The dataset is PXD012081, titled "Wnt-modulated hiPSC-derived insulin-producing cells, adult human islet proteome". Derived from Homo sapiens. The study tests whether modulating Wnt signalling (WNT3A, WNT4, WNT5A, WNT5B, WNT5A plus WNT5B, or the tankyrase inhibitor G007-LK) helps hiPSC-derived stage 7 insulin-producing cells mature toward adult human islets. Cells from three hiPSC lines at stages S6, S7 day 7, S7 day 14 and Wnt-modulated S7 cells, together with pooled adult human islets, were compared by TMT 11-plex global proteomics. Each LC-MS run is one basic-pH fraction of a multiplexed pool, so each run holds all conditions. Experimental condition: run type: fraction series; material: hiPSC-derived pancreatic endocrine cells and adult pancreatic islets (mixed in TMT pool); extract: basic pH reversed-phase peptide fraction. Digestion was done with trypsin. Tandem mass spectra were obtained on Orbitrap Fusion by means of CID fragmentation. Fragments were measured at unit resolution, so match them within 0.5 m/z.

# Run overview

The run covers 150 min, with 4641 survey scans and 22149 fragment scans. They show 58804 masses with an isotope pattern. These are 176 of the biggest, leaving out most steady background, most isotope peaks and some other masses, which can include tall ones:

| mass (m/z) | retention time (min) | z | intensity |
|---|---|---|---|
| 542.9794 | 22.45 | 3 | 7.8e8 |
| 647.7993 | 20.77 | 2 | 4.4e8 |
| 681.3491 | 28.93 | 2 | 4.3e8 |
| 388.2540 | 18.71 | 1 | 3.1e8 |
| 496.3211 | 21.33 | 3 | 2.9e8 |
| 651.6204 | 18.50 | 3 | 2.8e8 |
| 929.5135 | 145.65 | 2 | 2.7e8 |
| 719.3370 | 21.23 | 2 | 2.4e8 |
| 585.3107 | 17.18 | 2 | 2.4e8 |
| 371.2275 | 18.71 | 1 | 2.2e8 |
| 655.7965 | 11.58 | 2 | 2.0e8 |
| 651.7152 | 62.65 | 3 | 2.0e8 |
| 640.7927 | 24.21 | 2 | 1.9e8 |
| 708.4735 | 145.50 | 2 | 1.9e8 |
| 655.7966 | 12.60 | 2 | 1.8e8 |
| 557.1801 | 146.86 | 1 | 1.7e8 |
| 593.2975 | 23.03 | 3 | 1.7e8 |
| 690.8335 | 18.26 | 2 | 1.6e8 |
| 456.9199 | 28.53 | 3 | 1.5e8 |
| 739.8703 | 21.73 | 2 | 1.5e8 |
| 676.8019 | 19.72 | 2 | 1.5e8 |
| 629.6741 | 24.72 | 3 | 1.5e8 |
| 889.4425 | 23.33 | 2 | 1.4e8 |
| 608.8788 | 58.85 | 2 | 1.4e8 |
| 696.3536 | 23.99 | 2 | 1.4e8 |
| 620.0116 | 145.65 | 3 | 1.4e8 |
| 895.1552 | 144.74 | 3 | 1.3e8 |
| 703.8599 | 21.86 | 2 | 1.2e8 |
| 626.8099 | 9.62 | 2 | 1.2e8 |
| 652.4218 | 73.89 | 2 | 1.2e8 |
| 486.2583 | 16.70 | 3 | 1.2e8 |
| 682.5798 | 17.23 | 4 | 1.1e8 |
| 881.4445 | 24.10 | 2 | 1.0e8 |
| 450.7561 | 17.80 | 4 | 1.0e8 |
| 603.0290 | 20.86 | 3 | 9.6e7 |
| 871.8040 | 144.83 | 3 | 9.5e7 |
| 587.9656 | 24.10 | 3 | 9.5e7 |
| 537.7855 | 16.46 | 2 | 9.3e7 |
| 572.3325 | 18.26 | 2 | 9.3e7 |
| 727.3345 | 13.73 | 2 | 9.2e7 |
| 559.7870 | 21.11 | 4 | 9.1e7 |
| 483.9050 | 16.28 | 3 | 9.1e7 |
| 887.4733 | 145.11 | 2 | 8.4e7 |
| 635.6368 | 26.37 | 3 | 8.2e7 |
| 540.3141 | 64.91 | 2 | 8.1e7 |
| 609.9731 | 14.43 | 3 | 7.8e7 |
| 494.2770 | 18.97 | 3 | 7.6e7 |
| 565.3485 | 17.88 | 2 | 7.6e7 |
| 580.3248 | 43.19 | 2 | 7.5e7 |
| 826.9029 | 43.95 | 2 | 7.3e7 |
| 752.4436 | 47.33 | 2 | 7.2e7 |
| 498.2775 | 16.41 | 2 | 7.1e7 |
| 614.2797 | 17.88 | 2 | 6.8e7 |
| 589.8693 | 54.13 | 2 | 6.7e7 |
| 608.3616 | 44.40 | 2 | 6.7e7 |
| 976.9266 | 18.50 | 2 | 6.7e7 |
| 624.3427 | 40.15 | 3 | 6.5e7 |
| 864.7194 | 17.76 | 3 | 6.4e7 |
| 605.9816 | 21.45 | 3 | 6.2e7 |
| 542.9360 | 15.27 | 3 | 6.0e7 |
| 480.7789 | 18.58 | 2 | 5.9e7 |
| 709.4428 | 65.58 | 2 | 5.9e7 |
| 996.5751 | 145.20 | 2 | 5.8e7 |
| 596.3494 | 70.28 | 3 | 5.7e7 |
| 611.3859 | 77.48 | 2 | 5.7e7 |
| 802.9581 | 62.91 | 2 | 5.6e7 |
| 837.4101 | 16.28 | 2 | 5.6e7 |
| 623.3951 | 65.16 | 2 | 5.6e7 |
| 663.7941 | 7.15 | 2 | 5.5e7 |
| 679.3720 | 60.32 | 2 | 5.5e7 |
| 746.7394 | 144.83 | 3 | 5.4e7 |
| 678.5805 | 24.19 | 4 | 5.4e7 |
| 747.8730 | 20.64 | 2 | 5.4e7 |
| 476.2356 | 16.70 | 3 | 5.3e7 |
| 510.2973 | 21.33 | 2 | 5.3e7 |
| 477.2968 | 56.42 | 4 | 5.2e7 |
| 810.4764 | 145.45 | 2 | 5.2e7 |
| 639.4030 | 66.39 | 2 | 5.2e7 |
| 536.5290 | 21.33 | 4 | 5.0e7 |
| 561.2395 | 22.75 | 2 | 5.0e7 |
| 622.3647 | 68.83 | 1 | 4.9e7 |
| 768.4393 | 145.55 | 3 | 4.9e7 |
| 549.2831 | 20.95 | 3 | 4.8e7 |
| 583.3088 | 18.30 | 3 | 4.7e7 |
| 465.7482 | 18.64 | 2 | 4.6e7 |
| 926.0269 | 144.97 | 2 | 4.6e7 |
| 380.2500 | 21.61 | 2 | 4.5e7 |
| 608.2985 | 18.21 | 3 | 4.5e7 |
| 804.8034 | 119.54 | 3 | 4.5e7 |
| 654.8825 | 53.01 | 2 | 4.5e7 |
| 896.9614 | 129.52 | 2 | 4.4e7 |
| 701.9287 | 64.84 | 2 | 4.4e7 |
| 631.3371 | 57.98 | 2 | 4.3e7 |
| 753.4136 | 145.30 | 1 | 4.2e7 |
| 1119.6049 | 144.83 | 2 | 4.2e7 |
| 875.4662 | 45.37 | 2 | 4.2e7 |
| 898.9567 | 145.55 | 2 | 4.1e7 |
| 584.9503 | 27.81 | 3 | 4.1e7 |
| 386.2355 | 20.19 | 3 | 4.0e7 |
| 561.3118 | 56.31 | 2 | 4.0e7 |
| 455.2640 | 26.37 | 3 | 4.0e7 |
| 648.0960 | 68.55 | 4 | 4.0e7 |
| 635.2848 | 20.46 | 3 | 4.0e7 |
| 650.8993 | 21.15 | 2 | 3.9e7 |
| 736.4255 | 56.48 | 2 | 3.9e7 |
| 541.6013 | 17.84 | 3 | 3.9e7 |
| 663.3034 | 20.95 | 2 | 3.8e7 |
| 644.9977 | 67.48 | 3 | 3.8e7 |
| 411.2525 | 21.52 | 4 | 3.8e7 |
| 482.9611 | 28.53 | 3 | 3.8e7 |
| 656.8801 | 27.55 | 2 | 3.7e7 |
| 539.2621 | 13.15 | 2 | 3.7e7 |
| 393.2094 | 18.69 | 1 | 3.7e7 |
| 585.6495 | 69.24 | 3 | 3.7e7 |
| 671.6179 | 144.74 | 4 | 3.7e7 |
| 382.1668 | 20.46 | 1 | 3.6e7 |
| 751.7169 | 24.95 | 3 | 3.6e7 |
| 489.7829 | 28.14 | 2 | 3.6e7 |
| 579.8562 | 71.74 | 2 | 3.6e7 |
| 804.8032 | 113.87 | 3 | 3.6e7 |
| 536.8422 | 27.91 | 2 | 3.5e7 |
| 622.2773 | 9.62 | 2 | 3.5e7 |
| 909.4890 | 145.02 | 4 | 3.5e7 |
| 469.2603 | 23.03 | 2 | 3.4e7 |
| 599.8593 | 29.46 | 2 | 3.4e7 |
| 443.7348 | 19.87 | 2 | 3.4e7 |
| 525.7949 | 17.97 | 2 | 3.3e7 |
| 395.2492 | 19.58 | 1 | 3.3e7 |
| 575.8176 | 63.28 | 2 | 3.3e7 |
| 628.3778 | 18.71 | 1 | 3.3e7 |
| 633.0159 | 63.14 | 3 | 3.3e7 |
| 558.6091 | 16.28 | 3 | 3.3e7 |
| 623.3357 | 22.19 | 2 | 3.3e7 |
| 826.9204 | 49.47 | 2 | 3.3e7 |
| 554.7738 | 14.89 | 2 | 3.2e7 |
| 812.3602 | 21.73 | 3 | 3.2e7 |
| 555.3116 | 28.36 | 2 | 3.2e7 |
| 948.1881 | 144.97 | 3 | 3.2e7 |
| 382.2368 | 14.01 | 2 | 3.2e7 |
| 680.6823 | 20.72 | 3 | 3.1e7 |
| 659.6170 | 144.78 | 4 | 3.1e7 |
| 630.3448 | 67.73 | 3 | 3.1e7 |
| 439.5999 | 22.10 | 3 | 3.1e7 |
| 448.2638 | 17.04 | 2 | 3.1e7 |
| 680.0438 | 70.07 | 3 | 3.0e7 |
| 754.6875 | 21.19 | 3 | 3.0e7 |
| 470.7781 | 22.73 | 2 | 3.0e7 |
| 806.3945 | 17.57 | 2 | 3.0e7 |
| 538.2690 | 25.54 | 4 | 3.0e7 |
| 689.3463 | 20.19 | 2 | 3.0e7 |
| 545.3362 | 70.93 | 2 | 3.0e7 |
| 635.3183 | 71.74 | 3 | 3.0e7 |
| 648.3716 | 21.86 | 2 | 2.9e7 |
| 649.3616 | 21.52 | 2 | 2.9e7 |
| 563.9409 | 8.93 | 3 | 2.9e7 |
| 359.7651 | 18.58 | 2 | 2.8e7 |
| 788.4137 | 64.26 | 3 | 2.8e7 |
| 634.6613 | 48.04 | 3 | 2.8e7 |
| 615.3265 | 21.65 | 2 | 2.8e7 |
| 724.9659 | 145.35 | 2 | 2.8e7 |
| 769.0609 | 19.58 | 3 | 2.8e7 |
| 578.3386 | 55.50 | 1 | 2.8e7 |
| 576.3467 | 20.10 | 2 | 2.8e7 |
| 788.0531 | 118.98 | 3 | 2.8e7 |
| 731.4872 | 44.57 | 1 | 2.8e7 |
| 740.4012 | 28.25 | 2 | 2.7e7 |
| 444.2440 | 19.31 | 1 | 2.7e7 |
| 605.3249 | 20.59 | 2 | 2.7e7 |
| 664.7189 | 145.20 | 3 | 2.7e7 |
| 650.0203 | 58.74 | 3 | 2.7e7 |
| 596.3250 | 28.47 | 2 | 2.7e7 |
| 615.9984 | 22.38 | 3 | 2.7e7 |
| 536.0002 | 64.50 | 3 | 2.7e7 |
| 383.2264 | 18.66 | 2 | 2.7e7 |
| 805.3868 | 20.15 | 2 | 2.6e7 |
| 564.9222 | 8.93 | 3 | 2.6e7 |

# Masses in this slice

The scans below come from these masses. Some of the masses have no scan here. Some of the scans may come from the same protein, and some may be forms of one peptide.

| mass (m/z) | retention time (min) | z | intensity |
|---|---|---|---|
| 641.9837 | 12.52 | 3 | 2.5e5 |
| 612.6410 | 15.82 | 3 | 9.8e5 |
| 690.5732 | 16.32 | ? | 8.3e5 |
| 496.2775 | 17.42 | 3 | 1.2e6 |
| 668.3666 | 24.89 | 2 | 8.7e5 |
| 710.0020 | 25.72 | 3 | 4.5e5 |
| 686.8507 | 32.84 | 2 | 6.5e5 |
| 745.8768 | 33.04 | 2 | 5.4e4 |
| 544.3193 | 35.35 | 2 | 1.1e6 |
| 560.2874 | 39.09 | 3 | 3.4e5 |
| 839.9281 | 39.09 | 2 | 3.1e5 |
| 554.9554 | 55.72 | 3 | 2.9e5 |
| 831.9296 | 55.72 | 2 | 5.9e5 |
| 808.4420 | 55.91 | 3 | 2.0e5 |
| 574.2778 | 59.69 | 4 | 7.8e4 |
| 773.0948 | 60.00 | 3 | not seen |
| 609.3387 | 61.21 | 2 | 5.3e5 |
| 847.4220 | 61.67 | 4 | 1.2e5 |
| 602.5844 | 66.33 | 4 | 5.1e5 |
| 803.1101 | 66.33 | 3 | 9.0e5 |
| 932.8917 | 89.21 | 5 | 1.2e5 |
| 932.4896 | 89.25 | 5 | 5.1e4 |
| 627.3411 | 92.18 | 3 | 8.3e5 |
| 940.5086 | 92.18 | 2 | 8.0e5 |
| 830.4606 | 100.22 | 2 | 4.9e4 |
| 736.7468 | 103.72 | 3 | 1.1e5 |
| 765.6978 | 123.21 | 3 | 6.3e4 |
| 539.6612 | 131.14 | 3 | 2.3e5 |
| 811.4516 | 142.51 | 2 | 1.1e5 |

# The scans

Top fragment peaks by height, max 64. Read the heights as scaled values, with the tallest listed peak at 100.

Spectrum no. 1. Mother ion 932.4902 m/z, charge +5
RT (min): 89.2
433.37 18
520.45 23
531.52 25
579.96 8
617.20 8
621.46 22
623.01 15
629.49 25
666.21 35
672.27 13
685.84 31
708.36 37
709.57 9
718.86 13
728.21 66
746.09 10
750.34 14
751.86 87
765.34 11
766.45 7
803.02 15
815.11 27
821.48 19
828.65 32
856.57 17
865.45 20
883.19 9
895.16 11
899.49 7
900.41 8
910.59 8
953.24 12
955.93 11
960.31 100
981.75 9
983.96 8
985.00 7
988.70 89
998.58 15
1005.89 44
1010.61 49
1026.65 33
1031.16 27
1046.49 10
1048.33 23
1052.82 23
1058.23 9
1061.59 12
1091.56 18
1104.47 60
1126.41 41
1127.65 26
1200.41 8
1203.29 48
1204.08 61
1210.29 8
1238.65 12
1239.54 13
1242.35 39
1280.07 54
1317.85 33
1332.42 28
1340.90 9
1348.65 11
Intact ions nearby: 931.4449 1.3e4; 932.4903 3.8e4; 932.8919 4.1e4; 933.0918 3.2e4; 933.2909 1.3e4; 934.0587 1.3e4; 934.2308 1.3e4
Peaks accounted for: b17^3 (751.86), b19^2 or y18^2 (1204.08), b24^3 (1104.47), b29^3 (1280.07), b28^3 (1242.35), y5 (708.36), b30^3 (1317.85), b9^2 (685.84), y21^2 (1332.42), b11^2 (815.11), b6^2 (531.52), b8^2 (629.49), y3 (520.45), y4 (621.46), b12^2 (865.45), y6 (821.48), y2 (433.37), b20^3 or b12-18^2 (856.57), b14^2 (998.58), b6 (1061.59), y11 or b21^2 (1348.65), y15^2 or y8-17 (1046.49), b7^2 (579.96), b21^3 (899.49)
First choice: (+229.16)-K(+229.16)SSSVNPVLEETHEGEAPGC(+57.02)EEQK(+229.16)PTSEILSTSGK(+229.16)
Match confidence: 0.99
Lower-ranked matches: none in contention
Protein: Thiamine transporter 2 (SLC19A3, Q9BZV2)

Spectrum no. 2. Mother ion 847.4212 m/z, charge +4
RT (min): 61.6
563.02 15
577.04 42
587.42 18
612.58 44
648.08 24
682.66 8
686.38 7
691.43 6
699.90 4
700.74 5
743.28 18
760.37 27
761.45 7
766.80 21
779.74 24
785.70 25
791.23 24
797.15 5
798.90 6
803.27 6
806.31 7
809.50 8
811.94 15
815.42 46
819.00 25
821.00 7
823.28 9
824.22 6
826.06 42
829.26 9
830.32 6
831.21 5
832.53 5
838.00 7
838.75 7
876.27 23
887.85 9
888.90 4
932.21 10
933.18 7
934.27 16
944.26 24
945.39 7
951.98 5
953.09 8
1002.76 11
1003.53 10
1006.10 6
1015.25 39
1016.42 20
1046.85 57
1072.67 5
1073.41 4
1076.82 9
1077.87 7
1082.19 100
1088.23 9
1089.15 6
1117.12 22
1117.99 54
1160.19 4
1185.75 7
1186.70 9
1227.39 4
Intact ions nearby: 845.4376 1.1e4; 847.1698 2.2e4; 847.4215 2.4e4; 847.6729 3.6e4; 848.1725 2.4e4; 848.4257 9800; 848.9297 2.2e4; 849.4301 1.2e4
Peaks accounted for: y19^2 (1082.19), y18^2 (1046.85), y20^2 (1117.99), b5 (815.42), b9^2 (612.58), b8^2 (577.04), b7 (1015.25), y7 (760.37), b19^3 (819.00), b10^2 (648.08), y21^3 (791.23), b21^3 (876.27), b7 M+1 (1016.42), b3 (587.42), b16^3 or y7-17 (743.28), y9 (932.21), y14^2 (823.28), y15^2 (887.85), y9 M+1 (933.18), y7 M+1 (761.45), b4 (686.38)
First choice: (+229.16)-ELDVEEAHAASTEEK(+229.16)EAGVGN(+0.98)GTC(+57.02)APVR as its M+1 isotope
Match confidence: 0.90
Lower-ranked matches: none in contention
Protein: m7GpppX diphosphatase (DCPS, Q96C86)

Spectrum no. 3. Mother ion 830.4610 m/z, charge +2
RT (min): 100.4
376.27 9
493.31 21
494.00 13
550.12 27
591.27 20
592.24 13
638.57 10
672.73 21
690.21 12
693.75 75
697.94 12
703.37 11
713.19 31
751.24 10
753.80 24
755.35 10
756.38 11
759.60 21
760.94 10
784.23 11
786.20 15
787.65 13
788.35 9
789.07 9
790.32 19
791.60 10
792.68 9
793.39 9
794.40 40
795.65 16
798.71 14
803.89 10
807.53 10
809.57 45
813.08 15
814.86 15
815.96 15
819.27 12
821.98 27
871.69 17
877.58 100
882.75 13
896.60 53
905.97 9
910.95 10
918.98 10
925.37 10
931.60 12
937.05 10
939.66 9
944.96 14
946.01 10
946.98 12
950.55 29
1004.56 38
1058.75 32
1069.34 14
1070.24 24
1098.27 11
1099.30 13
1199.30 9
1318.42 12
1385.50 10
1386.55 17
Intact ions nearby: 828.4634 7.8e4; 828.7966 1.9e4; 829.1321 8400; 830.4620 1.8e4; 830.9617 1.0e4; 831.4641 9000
Peaks accounted for: b4 (713.19), y5 (591.27), y7 (819.27)
First choice: (+229.16)-LLQEQLDEISSR
Match confidence: 0.50
Lower-ranked matches: (+229.16)-PPGPHASPVPYRR, 0.05; anything else, 0.45
More than one peptide fits the precursor and some of the fragments.
Protein: Zinc finger FYVE domain-containing protein 26 (ZFYVE26, Q68DK2), if the peptide is right

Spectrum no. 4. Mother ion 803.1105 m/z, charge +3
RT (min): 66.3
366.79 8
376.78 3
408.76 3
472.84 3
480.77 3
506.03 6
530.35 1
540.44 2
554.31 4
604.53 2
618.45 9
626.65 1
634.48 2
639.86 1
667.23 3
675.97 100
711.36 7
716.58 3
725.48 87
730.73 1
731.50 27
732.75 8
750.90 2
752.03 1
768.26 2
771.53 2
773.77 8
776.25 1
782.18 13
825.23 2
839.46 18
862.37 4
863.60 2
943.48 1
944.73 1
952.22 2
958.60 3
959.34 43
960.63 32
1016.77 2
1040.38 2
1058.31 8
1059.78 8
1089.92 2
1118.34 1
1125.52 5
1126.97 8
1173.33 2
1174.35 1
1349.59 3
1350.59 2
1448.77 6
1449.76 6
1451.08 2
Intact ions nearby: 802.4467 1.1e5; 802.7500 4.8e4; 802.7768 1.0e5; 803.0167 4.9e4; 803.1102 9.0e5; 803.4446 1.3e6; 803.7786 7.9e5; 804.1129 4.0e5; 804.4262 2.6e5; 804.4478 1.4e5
Peaks accounted for: y6 (959.34), y4 (731.50), b10^2 (839.46), b9^2 (773.77), y7 (1058.31), b8 M+1 (1449.76), b8 (1448.77), y5 (862.37), b7 (1349.59), y3 (634.48), b7 M+1 (1350.59)
First choice: (+229.16)-VK(+229.16)EQYQDVPMPEEK(+229.16)
Match confidence: 0.99
Lower-ranked matches: none in contention
Protein: Plakophilin-2 (PKP2, Q99959)

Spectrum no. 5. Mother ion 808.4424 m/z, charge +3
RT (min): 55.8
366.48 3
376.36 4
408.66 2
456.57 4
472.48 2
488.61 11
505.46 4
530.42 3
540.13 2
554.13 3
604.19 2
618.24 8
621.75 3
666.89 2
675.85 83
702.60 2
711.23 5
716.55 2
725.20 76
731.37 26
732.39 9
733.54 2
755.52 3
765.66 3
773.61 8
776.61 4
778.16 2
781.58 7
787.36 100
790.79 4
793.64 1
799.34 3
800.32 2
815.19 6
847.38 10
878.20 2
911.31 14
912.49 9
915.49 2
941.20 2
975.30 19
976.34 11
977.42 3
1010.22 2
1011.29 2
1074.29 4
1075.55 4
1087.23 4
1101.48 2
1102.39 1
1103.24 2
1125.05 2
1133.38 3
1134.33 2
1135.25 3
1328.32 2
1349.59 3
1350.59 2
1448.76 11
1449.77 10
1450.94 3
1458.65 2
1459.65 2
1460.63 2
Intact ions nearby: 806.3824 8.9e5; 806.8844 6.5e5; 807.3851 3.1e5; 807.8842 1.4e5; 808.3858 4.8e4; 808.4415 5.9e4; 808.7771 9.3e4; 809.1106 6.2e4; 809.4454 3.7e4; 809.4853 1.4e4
Against scan 4, this peptide measures about 16.00 Da heavier. Shared peaks include scan 4's b7, b8, b9^2 and y4. Shifted by that mass, divided by the ion's charge: scan 4's b10^2 to 847.38, y6 to 975.30, y7 to 1074.29.
Peaks accounted for: a3 (787.36), b7^2 (675.85), b8^2 (725.20), y4 (731.37), y6 (975.30), y6^2 (488.61), b8 (1448.76), y6 M+1 (976.34), b10^2 (847.38), b8 M+1 (1449.77), y4 M+1 (732.39), b9^2 (773.61), y1 (376.36), y7 (1074.29), b7 (1349.59), b7 M+1 (1350.59)
First choice: (+229.16)-VK(+229.16)EQYQDVPM(+15.99)PEEK(+229.16)
Match confidence: 0.99
Lower-ranked matches: none in contention
Protein: Plakophilin-2 (PKP2, Q99959)

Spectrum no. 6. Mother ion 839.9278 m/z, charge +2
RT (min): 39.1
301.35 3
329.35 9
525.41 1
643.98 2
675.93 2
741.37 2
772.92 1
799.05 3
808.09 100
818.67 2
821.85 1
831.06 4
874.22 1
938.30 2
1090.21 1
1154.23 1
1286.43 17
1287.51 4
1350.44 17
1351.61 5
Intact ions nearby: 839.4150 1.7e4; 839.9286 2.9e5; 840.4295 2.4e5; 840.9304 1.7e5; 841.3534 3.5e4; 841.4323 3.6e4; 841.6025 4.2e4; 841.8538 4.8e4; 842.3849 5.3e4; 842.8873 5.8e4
Peaks accounted for: y12 (1350.44), b1 (329.35), y12 M+1 (1351.61), prec-18^2 (831.06), a1 (301.35), y12^2 (675.93), b5 (741.37)
First choice: (+229.16)-VPVSEGC(+57.02)SQALM(+15.99)R
Match confidence: 0.90
Lower-ranked matches: none in contention
Protein: Glypican-2 (GPC2, Q8N158)

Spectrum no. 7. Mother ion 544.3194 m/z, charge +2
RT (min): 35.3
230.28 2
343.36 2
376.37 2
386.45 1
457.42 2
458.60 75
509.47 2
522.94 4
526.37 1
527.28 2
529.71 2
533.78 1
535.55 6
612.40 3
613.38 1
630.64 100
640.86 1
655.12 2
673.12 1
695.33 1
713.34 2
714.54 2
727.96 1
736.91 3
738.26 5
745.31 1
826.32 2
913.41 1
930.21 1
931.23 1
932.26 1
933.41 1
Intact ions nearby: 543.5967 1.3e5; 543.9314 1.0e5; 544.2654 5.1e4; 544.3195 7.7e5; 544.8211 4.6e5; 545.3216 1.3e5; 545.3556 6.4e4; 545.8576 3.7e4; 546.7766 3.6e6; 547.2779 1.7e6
Peaks accounted for: y6 (630.64), b2 (458.60), prec-18^2 (535.55), a3 (527.28), b1 (343.36)
First choice: (+229.16)-LDPGTISR
Match confidence: 0.99
Lower-ranked matches: none in contention
Protein: Prolyl 4-hydroxylase subunit alpha-2 (P4HA2, O15460)

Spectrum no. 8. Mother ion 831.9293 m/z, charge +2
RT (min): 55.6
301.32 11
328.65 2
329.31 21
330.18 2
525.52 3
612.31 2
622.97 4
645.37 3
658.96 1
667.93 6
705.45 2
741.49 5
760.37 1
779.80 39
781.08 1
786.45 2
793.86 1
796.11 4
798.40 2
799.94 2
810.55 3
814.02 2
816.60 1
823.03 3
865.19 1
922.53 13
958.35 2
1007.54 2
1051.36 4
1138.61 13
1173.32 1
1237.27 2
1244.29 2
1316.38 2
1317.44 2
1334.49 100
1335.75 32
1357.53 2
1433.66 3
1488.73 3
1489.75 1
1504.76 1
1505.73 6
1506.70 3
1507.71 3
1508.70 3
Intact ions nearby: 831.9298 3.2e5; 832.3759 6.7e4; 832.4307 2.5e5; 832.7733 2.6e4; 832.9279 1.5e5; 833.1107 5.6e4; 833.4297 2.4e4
Compared with scan 6, this peptide measures about 16.00 Da lighter. The peaks in common include scan 6's b1 and b5. Shifted by that mass, divided by the ion's charge: scan 6's y12 to 1334.49, y12^2 to 667.93.
Peaks accounted for: y12 (1334.49), b1 (329.31), y8 (922.53), y10 (1138.61), a1 (301.32), y12^2 (667.93), b5 (741.49), y9 (1051.36), b3 (525.52), prec-18^2 (823.03), b12 (1488.73), b11 (1357.53), b4 (612.31), y6 (705.45), b12 M+1 (1489.75)
First choice: (+229.16)-VPVSEGC(+57.02)SQALMR
Match confidence: 0.99
Lower-ranked matches: none in contention
Protein: Glypican-2 (GPC2, Q8N158)

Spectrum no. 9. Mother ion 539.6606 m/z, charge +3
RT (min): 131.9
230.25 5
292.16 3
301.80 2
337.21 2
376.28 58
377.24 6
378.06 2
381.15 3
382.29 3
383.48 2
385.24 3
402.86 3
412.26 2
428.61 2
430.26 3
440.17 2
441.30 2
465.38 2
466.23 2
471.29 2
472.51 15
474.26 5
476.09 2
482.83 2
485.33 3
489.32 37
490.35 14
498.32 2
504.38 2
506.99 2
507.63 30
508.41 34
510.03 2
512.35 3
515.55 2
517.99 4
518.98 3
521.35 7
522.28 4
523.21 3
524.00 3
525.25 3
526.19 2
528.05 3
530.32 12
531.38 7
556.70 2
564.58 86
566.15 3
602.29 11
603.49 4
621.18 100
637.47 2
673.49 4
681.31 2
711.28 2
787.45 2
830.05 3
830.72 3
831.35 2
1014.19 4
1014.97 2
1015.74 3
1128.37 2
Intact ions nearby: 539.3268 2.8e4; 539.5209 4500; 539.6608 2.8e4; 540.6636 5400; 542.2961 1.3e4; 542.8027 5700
Peaks accounted for: b10^2 (621.18), b9^2 (564.58), y1 (376.28), y2 (489.32), b8^2 (507.63), b7^2 (472.51), y2 M+1 (490.35), y1 M+1 (377.24)
First choice: (+229.16)-Q(+0.98)TAEVALANLK(+229.16)
Match confidence: 0.15
Lower-ranked matches: (+229.16)-VVPEMTEILK(+229.16), 0.05; anything else, 0.80
More than one peptide fits the precursor and some of the fragments.
Protein: Protein bicaudal D homolog 1 (BICD1, Q96G01) (or a close relative), if the peptide is right

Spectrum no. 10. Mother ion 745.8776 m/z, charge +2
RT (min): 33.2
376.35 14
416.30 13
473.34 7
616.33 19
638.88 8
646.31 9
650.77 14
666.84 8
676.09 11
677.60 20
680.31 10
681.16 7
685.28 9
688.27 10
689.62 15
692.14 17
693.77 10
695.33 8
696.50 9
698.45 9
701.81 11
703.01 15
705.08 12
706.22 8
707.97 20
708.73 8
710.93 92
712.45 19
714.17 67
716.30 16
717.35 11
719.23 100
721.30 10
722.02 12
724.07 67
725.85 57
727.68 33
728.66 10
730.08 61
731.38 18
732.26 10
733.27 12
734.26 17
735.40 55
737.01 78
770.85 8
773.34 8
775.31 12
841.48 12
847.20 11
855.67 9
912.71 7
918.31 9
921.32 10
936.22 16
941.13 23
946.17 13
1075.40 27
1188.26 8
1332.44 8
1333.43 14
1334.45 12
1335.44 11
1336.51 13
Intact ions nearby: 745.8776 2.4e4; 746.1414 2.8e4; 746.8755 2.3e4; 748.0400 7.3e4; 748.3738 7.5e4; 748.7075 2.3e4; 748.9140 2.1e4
Peaks accounted for: prec-18^2 (737.01), b7 (1075.40), b4 (716.30), y3 (416.30), y6 (775.31), b5 (847.20), a4 (688.27), b4-18 (698.45), b2 (473.34)
First choice: (+229.16)-ENNEMVELQR
Match confidence: 0.90
Lower-ranked matches: none in contention
Protein: Protein bicaudal D homolog 1 (BICD1, Q96G01)

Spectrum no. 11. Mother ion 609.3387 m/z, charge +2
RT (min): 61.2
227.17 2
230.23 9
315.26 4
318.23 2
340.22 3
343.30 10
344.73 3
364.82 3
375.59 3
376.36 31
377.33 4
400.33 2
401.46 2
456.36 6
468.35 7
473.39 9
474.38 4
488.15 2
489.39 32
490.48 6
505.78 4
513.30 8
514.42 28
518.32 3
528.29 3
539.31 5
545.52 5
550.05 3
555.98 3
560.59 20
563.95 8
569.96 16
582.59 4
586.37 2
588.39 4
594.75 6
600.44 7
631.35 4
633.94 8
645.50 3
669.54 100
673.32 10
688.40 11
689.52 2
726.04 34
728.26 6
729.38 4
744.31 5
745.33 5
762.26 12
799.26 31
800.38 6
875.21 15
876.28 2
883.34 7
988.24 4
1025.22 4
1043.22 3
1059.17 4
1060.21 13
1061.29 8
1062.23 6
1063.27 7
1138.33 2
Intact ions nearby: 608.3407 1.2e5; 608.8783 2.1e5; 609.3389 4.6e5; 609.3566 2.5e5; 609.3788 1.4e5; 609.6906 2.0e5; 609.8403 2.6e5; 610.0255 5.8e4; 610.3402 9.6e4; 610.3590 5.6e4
Peaks accounted for: y7 (875.21), y6 (762.26), b1 (343.30), b4 (673.32), b3 (513.30), b6 (883.34), b2 (456.36), y6-17 (745.33), a1 (315.26), y4-17 (528.29), y7 M+1 (876.28)
First choice: (+229.16)-LIGC(+57.02)PLC(+57.02)R
Match confidence: 0.90
Lower-ranked matches: none in contention
Protein: Glypican-2 (GPC2, Q8N158)

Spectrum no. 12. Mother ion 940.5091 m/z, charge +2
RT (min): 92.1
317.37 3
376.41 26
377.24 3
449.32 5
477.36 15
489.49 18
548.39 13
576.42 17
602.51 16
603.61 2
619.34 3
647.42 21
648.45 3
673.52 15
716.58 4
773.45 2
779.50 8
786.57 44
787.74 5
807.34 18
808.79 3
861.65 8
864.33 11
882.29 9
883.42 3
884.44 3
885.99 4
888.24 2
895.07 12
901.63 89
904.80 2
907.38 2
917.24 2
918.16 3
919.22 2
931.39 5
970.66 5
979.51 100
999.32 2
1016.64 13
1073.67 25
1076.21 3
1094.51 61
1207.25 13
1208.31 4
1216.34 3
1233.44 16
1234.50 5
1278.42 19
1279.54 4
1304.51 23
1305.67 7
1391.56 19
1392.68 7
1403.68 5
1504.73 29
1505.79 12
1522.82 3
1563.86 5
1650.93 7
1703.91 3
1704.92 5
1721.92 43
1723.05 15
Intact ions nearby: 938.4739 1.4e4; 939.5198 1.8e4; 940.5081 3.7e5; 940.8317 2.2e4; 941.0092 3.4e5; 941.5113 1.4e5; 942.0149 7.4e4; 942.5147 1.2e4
Peaks accounted for: b7 (979.51), y6 (901.63), b8 (1094.51), y5 (786.57), b12 (1504.73), y1 (376.41), y8 (1073.67), y10 (1304.51), b4 (647.42), b11 (1391.56), b10 (1278.42), y2 (489.49), b5 (807.34), b3 (576.42), y9 (1233.44), y3 (602.51), b2 (477.36), y4 (673.52), a3 (548.39), y7 (1016.64), b12 M+1 (1505.79), b6 (864.33), a5 (779.50), y10 M+1 (1305.67), b11 M+1 (1392.68), y12 (1563.86), y9 M+1 (1234.50), y5 M+1 (787.74), a2 (449.32), y11 (1403.68), b10 M+1 (1279.54), b1 (317.37), y1 M+1 (377.24), a4 (619.34), b4 M+1 (648.45), y3 M+1 (603.61), y12-18^2 (773.45)
First choice: (+229.16)-SC(+57.02)VAC(+57.02)GN(+0.98)DIALIK(+229.16)
Match confidence: 0.99
Lower-ranked matches: none in contention
Protein: Chymotrypsin-like elastase family member 3A (CELA3A, P09093) (or a close relative)

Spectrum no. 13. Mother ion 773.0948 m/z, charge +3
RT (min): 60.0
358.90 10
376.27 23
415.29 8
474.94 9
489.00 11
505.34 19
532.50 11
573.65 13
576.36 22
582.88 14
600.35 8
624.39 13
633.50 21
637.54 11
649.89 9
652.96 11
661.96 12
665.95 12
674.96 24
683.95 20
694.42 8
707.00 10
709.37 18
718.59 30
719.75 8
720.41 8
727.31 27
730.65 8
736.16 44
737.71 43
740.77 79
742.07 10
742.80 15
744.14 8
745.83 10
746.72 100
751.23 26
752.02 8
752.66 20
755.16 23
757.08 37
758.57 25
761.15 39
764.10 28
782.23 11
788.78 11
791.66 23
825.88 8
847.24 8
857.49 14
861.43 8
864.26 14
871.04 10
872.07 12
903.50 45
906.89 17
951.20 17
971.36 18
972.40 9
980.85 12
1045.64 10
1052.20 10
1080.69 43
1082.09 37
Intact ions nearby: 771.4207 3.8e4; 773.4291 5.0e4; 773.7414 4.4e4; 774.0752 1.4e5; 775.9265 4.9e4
Peaks accounted for: y4 (736.16), b9-18^2 (718.59), b10^2 (791.66), y1 (376.27), y3 (576.36), b7^2 (633.50), b8^2 (683.95), y2 (505.34), b12^2 (906.89), y5 (864.26), b6^2 (582.88), b4^2 (489.00), b5^2 (532.50), b5-18 (1045.64), b2^2 (358.90), b3^2 (415.29)
First choice: (+229.16)-K(+229.16)ELFSTTTSQC(+57.02)AEK(+229.16)
Match confidence: 0.99
Lower-ranked matches: none in contention
Protein: WD repeat-containing protein 91 (WDR91, A4D1P6)

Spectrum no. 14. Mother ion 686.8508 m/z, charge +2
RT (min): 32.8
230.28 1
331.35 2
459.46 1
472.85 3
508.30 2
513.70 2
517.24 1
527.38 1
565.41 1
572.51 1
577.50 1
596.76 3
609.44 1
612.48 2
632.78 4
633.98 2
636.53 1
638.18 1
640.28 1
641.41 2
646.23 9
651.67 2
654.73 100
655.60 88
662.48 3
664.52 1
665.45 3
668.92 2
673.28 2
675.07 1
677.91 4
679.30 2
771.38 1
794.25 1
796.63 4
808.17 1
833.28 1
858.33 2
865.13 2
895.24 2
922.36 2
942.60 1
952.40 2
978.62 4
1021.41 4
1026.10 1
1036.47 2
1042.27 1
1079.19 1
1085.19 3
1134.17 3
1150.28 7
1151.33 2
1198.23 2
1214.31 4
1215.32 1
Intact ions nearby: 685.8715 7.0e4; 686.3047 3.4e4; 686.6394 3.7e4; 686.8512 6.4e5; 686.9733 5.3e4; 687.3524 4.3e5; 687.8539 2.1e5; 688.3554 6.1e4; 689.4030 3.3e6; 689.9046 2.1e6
Peaks accounted for: prec-18^2 (677.91), b7 (922.36), y4 (508.30), b1 (331.35), y8 (895.24)
First choice: (+229.16)-TM(+15.99)VC(+57.02)AGGYIR
Match confidence: 0.90
Lower-ranked matches: none in contention
Protein: Chymotrypsin-like elastase family member 3A (CELA3A, P09093)

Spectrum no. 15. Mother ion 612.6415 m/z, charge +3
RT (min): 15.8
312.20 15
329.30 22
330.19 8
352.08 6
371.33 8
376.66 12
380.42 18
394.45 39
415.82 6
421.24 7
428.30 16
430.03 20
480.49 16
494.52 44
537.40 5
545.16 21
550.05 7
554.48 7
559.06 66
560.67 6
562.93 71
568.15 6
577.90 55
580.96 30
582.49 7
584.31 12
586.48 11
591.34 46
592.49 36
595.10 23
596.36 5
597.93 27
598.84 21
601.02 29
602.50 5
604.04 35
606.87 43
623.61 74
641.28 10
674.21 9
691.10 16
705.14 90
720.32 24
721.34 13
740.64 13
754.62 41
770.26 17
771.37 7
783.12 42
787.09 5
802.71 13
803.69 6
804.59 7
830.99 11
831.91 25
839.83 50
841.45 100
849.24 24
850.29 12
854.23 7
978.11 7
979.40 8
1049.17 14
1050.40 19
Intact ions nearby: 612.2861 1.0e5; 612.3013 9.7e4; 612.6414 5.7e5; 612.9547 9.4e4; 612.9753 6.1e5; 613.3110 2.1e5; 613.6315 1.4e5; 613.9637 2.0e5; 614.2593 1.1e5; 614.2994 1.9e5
Peaks accounted for: b11^2 (705.14), b10^2 (623.61), b9^2 (559.06), y5 (591.34), b8^2 (494.52), prec-18^3 (606.87), b13^2 (783.12), b12^2 (754.62), b6^2 (394.45), y6 (720.32), y7 (849.24), y3 (329.30), b7^2 (430.03), b6-17 (770.26), y4 (428.30), y3-17 (312.20), y6 M+1 (721.34), y7 M+1 (850.29), b4-17 (584.31), b5-17 (641.28), b6-17 M+1 (771.37)
First choice: (+229.16)-GRGTGEAEEEYVGPR
Match confidence: 0.99
Lower-ranked matches: none in contention
Protein: Bystin (BYSL, Q13895)

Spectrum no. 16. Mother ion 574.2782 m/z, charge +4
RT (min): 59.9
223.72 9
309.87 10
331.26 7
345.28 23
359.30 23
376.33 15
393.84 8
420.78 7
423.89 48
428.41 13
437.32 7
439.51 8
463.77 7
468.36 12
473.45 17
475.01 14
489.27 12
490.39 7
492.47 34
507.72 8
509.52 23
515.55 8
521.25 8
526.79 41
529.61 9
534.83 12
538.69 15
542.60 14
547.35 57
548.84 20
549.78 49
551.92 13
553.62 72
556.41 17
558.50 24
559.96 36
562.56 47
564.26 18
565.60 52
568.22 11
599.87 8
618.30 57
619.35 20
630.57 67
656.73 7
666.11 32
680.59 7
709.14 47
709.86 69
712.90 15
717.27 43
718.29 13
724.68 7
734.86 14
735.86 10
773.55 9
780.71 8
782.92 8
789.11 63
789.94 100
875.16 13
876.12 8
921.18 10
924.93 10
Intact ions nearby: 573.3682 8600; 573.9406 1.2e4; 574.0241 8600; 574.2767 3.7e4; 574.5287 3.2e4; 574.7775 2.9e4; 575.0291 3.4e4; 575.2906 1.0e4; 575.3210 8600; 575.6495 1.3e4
Peaks accounted for: y10^2 (630.57), y13^2 (789.11), b3 (618.30), y12^2 (709.14), b4 (717.27), y13^3 (526.79), y14^3 (559.96), y8^2 (492.47), y11^2 (666.11), b3 M+1 (619.35), y9^2 (548.84), y12^3 (473.45), b4 M+1 (718.29), b2 (489.27), b14^2 (924.93), y3^2 (223.72), b8^2 (599.87), y2 (331.26), y7^2 (463.77), y10^3 (420.78)
First choice: (+229.16)-VC(+57.02)EVC(+57.02)SAYLGLHDN(+0.98)DRR
Match confidence: 0.80
Lower-ranked matches: anything else, 0.20
Protein: Putative RNA-binding protein Luc7-like 1 (LUC7L, Q9NQ29) (or a close relative), if the peptide is right

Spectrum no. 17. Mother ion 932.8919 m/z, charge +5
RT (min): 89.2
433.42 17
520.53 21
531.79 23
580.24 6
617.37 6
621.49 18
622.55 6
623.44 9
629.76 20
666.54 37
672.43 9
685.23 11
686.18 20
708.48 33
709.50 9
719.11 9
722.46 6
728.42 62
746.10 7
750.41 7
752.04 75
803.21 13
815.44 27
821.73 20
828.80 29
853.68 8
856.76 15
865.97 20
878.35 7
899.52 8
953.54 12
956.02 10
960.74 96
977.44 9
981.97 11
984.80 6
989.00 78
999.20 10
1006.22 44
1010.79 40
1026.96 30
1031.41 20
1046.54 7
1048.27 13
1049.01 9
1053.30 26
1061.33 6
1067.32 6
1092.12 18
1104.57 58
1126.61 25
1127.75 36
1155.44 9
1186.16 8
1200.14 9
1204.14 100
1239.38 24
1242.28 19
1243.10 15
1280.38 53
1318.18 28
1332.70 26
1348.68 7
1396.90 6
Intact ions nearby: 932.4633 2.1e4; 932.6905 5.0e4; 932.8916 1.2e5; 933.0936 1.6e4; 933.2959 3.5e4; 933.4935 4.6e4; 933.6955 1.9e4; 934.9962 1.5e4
Peaks accounted for: b17^2 (1127.75), y5 (708.48), y19^2 (1239.38), y3 (520.53), y6 (821.73), y4 (621.49), y2 (433.42), y18^3 (803.21), b14^2 (999.20), y23^3 (977.44), y17^2 (1155.44), y5 M+1 (709.50), y12^2 (853.68), y4 M+1 (622.55), y22^2 (1396.90)
First choice: (+229.16)-K(+229.16)SSSVN(+0.98)PVLEETHEGEAPGC(+57.02)EEQK(+229.16)PTSEILSTSGK(+229.16) as its M+1 isotope
Match confidence: 0.85
Lower-ranked matches: anything else, 0.15
Protein: Thiamine transporter 2 (SLC19A3, Q9BZV2)

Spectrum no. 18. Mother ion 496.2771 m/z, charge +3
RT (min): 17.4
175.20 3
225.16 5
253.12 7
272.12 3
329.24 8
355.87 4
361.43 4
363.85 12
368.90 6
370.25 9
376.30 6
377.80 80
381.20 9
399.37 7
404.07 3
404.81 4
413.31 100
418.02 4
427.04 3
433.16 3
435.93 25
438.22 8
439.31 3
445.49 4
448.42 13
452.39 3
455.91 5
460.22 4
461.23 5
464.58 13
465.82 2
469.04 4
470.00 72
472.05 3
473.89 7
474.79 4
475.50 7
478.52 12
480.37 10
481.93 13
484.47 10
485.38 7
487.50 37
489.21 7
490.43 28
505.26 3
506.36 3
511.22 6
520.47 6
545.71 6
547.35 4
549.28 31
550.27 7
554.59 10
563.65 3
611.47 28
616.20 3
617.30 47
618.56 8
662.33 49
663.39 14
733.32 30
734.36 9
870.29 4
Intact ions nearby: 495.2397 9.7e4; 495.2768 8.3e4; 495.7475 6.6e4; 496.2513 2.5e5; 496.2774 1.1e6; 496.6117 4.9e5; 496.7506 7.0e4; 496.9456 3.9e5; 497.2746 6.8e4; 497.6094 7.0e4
Peaks accounted for: b6^2 (413.31), b5^2 (377.80), b7^2 (470.00), y6 (662.33), b4 (617.30), y5 (549.28), y7 (733.32), prec-18^3 (490.43), y8^2 (435.93), y6 M+1 (663.39), y7 M+1 (734.36), b3 (489.21), y5 M+1 (550.27), y1 (175.20)
First choice: (+229.16)-TSAQHALTSVSR
Match confidence: 0.99
Lower-ranked matches: none in contention
Protein: C-X-C chemokine receptor type 4 (CXCR4, P61073)

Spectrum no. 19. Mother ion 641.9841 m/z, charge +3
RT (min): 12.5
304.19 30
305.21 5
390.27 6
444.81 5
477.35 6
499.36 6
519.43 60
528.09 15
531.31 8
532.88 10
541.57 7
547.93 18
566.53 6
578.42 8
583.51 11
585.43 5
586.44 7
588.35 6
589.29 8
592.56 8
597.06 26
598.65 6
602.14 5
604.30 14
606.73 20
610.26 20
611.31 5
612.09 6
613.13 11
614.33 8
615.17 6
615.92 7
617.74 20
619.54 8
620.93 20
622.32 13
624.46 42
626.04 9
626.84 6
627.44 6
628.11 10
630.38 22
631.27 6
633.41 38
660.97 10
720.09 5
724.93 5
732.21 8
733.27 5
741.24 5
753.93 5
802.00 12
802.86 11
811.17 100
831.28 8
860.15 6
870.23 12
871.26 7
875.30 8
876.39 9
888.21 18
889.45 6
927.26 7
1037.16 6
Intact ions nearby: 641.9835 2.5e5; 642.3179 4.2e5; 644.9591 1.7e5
Peaks accounted for: b13^2 (811.17), y2 (304.19), b9^2 (597.06), b4-18 (610.26), y9^2 (528.09), y5 (604.30), b13-18^2 (802.00), b6 (870.23), b8^2 (532.88), b4 (628.11), b10^2 (660.97), y10^2 (592.56), b14^2 (875.30), b3 (531.31), y6 (732.21), b6 M+1 (871.26), y8^2 (499.36), b4-18 M+1 (611.31), b5 (741.24), y6 M+1 (733.27)
First choice: (+229.16)-ETAPLEGHQQQGDER
Match confidence: 0.99
Lower-ranked matches: none in contention
Protein: Y-box-binding protein 2 (YBX2, Q9Y2T7)

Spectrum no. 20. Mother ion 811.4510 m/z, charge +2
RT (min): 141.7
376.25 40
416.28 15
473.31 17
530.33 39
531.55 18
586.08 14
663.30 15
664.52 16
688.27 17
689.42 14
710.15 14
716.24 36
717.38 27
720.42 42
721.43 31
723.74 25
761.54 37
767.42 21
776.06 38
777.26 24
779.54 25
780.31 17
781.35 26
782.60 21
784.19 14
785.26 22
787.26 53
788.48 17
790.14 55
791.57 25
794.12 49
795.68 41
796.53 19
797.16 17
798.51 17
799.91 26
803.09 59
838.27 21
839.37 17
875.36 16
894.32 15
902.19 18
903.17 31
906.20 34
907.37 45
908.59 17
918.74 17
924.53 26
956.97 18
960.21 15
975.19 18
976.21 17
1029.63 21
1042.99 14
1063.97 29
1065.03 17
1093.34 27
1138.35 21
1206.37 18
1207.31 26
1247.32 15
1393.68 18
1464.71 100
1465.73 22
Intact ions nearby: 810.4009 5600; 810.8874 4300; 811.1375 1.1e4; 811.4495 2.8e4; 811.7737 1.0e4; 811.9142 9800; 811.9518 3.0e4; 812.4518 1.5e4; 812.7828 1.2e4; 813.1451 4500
Peaks accounted for: y5 (720.42), y1 (376.25), b2 (530.33), b3 (716.24), y6 (906.20), y8 (1206.37), a3 (688.27), b1 (416.28), y4 (663.30)
First choice: (+229.16)-WNWWGSTVK(+229.16)
Match confidence: 0.99
Lower-ranked matches: none in contention
Protein: Chymotrypsin-like elastase family member 3A (CELA3A, P09093)

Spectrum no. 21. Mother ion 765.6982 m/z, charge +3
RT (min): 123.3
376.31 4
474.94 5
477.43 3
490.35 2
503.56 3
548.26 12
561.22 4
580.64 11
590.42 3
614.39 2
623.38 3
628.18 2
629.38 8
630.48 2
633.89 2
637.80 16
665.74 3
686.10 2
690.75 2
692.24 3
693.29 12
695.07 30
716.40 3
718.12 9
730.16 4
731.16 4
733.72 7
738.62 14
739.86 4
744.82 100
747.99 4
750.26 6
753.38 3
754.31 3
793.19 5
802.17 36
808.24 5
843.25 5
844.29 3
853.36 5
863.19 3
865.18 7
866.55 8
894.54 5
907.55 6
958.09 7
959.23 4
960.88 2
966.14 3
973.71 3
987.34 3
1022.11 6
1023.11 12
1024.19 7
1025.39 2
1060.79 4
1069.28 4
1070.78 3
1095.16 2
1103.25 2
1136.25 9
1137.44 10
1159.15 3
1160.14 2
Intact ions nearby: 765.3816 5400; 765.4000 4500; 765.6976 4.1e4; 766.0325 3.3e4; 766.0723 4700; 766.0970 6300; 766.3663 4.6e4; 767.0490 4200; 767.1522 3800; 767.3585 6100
Peaks accounted for: b11^2 (744.82), b12^2 (802.17), b10^2 (695.07), b9^2 (637.80), y5 (693.29), b7 (1023.11), y9^2 (580.64), b8 (1136.25), b7 M+1 (1024.19), b5 (865.18), y8 (1022.11), y6 (808.24), b16^2 (1060.79), y9 (1159.15), b6 (966.14), b15^2 (987.34), y9 M+1 (1160.14)
First choice: (+229.16)-EMFEVTGLHDVDQGWM(+15.99)R
Match confidence: 0.99
Lower-ranked matches: none in contention
Protein: Chitinase domain-containing protein 1 (CHID1, Q9BWS9)

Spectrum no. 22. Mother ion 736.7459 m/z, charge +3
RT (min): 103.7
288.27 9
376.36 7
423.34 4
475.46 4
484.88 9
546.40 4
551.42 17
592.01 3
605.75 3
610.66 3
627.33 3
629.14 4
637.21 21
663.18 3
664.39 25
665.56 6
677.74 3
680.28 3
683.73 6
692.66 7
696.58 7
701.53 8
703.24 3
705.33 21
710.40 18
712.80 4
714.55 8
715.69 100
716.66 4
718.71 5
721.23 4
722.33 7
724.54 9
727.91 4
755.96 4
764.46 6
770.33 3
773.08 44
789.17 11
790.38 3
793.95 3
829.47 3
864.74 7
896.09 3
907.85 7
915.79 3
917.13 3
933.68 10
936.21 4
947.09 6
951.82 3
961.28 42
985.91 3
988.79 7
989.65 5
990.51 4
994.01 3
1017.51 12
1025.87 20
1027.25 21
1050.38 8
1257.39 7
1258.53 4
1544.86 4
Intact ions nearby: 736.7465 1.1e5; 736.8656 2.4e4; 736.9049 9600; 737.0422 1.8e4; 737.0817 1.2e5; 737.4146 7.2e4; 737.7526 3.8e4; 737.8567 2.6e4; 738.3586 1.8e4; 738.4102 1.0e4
Peaks accounted for: y11-18^2 (715.69), y12^2 (773.08), b14^2 (961.28), b4 (664.39), b8^2 (637.21), b9^2 (710.40), b3 (551.42), b15^2 (1017.51), y7 (789.17), y11^2 (724.54), y2 (288.27), b9-18^2 (701.53), b4 M+1 (665.56), y12 (1544.86), y13^2 (829.47)
First choice: (+229.16)-GTYIPPGK(+229.16)FPSGMEIR
Match confidence: 0.99
Lower-ranked matches: none in contention
Protein: Pogo transposable element with KRAB domain (POGK, Q9P215)

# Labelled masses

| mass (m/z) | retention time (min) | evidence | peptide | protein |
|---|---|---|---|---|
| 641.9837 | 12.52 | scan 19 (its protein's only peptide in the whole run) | (+229.16)-ETAPLEGHQQQGDER | YBX2 (rests on one peptide) |
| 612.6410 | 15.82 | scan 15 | (+229.16)-GRGTGEAEEEYVGPR | BYSL |
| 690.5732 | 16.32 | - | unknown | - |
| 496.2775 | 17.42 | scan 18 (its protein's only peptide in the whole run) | (+229.16)-TSAQHALTSVSR | CXCR4 (rests on one peptide) |
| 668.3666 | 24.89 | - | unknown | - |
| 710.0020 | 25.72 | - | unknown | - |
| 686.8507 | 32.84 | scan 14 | (+229.16)-TM(+15.99)VC(+57.02)AGGYIR | CELA3A |
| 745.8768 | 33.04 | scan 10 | (+229.16)-ENNEMVELQR | BICD1 |
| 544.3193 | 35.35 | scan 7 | (+229.16)-LDPGTISR | P4HA2 |
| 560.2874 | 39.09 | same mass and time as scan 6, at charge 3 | (+229.16)-VPVSEGC(+57.02)SQALM(+15.99)R | GPC2 |
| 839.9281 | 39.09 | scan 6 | (+229.16)-VPVSEGC(+57.02)SQALM(+15.99)R | GPC2 |
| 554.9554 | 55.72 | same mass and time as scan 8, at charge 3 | (+229.16)-VPVSEGC(+57.02)SQALMR | GPC2 |
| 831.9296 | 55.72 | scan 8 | (+229.16)-VPVSEGC(+57.02)SQALMR | GPC2 |
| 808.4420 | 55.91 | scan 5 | (+229.16)-VK(+229.16)EQYQDVPM(+15.99)PEEK(+229.16) | PKP2 |
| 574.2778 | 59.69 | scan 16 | (+229.16)-VC(+57.02)EVC(+57.02)SAYLGLHDN(+0.98)DRR (uncertain) | LUC7L (or a close relative), if the peptide is right |
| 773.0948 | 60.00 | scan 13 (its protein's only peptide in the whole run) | (+229.16)-K(+229.16)ELFSTTTSQC(+57.02)AEK(+229.16) | WDR91 (rests on one peptide) |
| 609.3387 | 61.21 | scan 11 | (+229.16)-LIGC(+57.02)PLC(+57.02)R | GPC2 |
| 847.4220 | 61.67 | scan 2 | (+229.16)-ELDVEEAHAASTEEK(+229.16)EAGVGN(+0.98)GTC(+57.02)APVR as its M+1 isotope | DCPS |
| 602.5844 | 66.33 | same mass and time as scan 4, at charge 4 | (+229.16)-VK(+229.16)EQYQDVPMPEEK(+229.16) | PKP2 |
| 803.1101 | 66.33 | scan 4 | (+229.16)-VK(+229.16)EQYQDVPMPEEK(+229.16) | PKP2 |
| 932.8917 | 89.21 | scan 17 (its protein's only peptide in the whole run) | (+229.16)-K(+229.16)SSSVN(+0.98)PVLEETHEGEAPGC(+57.02)EEQK(+229.16)PTSEILSTSGK(+229.16) as its M+1 isotope | SLC19A3 (rests on one peptide) |
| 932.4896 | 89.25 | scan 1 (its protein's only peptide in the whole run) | (+229.16)-K(+229.16)SSSVNPVLEETHEGEAPGC(+57.02)EEQK(+229.16)PTSEILSTSGK(+229.16) | SLC19A3 (rests on one peptide) |
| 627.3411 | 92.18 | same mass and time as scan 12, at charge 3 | (+229.16)-SC(+57.02)VAC(+57.02)GN(+0.98)DIALIK(+229.16) | CELA3A (or a close relative) |
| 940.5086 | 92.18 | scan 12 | (+229.16)-SC(+57.02)VAC(+57.02)GN(+0.98)DIALIK(+229.16) | CELA3A (or a close relative) |
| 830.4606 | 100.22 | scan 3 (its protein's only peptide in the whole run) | (+229.16)-LLQEQLDEISSR (uncertain) | ZFYVE26, if the peptide is right (rests on one peptide) |
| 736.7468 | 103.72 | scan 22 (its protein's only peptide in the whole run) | (+229.16)-GTYIPPGK(+229.16)FPSGMEIR | POGK (rests on one peptide) |
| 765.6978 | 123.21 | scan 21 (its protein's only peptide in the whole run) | (+229.16)-EMFEVTGLHDVDQGWM(+15.99)R | CHID1 (rests on one peptide) |
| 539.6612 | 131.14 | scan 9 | (+229.16)-Q(+0.98)TAEVALANLK(+229.16) (only a guess) | BICD1 (or a close relative), if the peptide is right |
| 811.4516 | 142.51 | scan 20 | (+229.16)-WNWWGSTVK(+229.16) | CELA3A |

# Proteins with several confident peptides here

- Scans 6, 8 and 11: 2 peptides of Glypican-2 (GPC2, Q8N158). These scans cover residues 244-264 of its 579 residues.
- Scans 12, 14 and 20: 3 peptides of Chymotrypsin-like elastase family member 3A (CELA3A, P09093). These scans cover residues 116-128, 191-199 and 201-210 of its 270 residues. 1 of the peptides could also come from a close relative.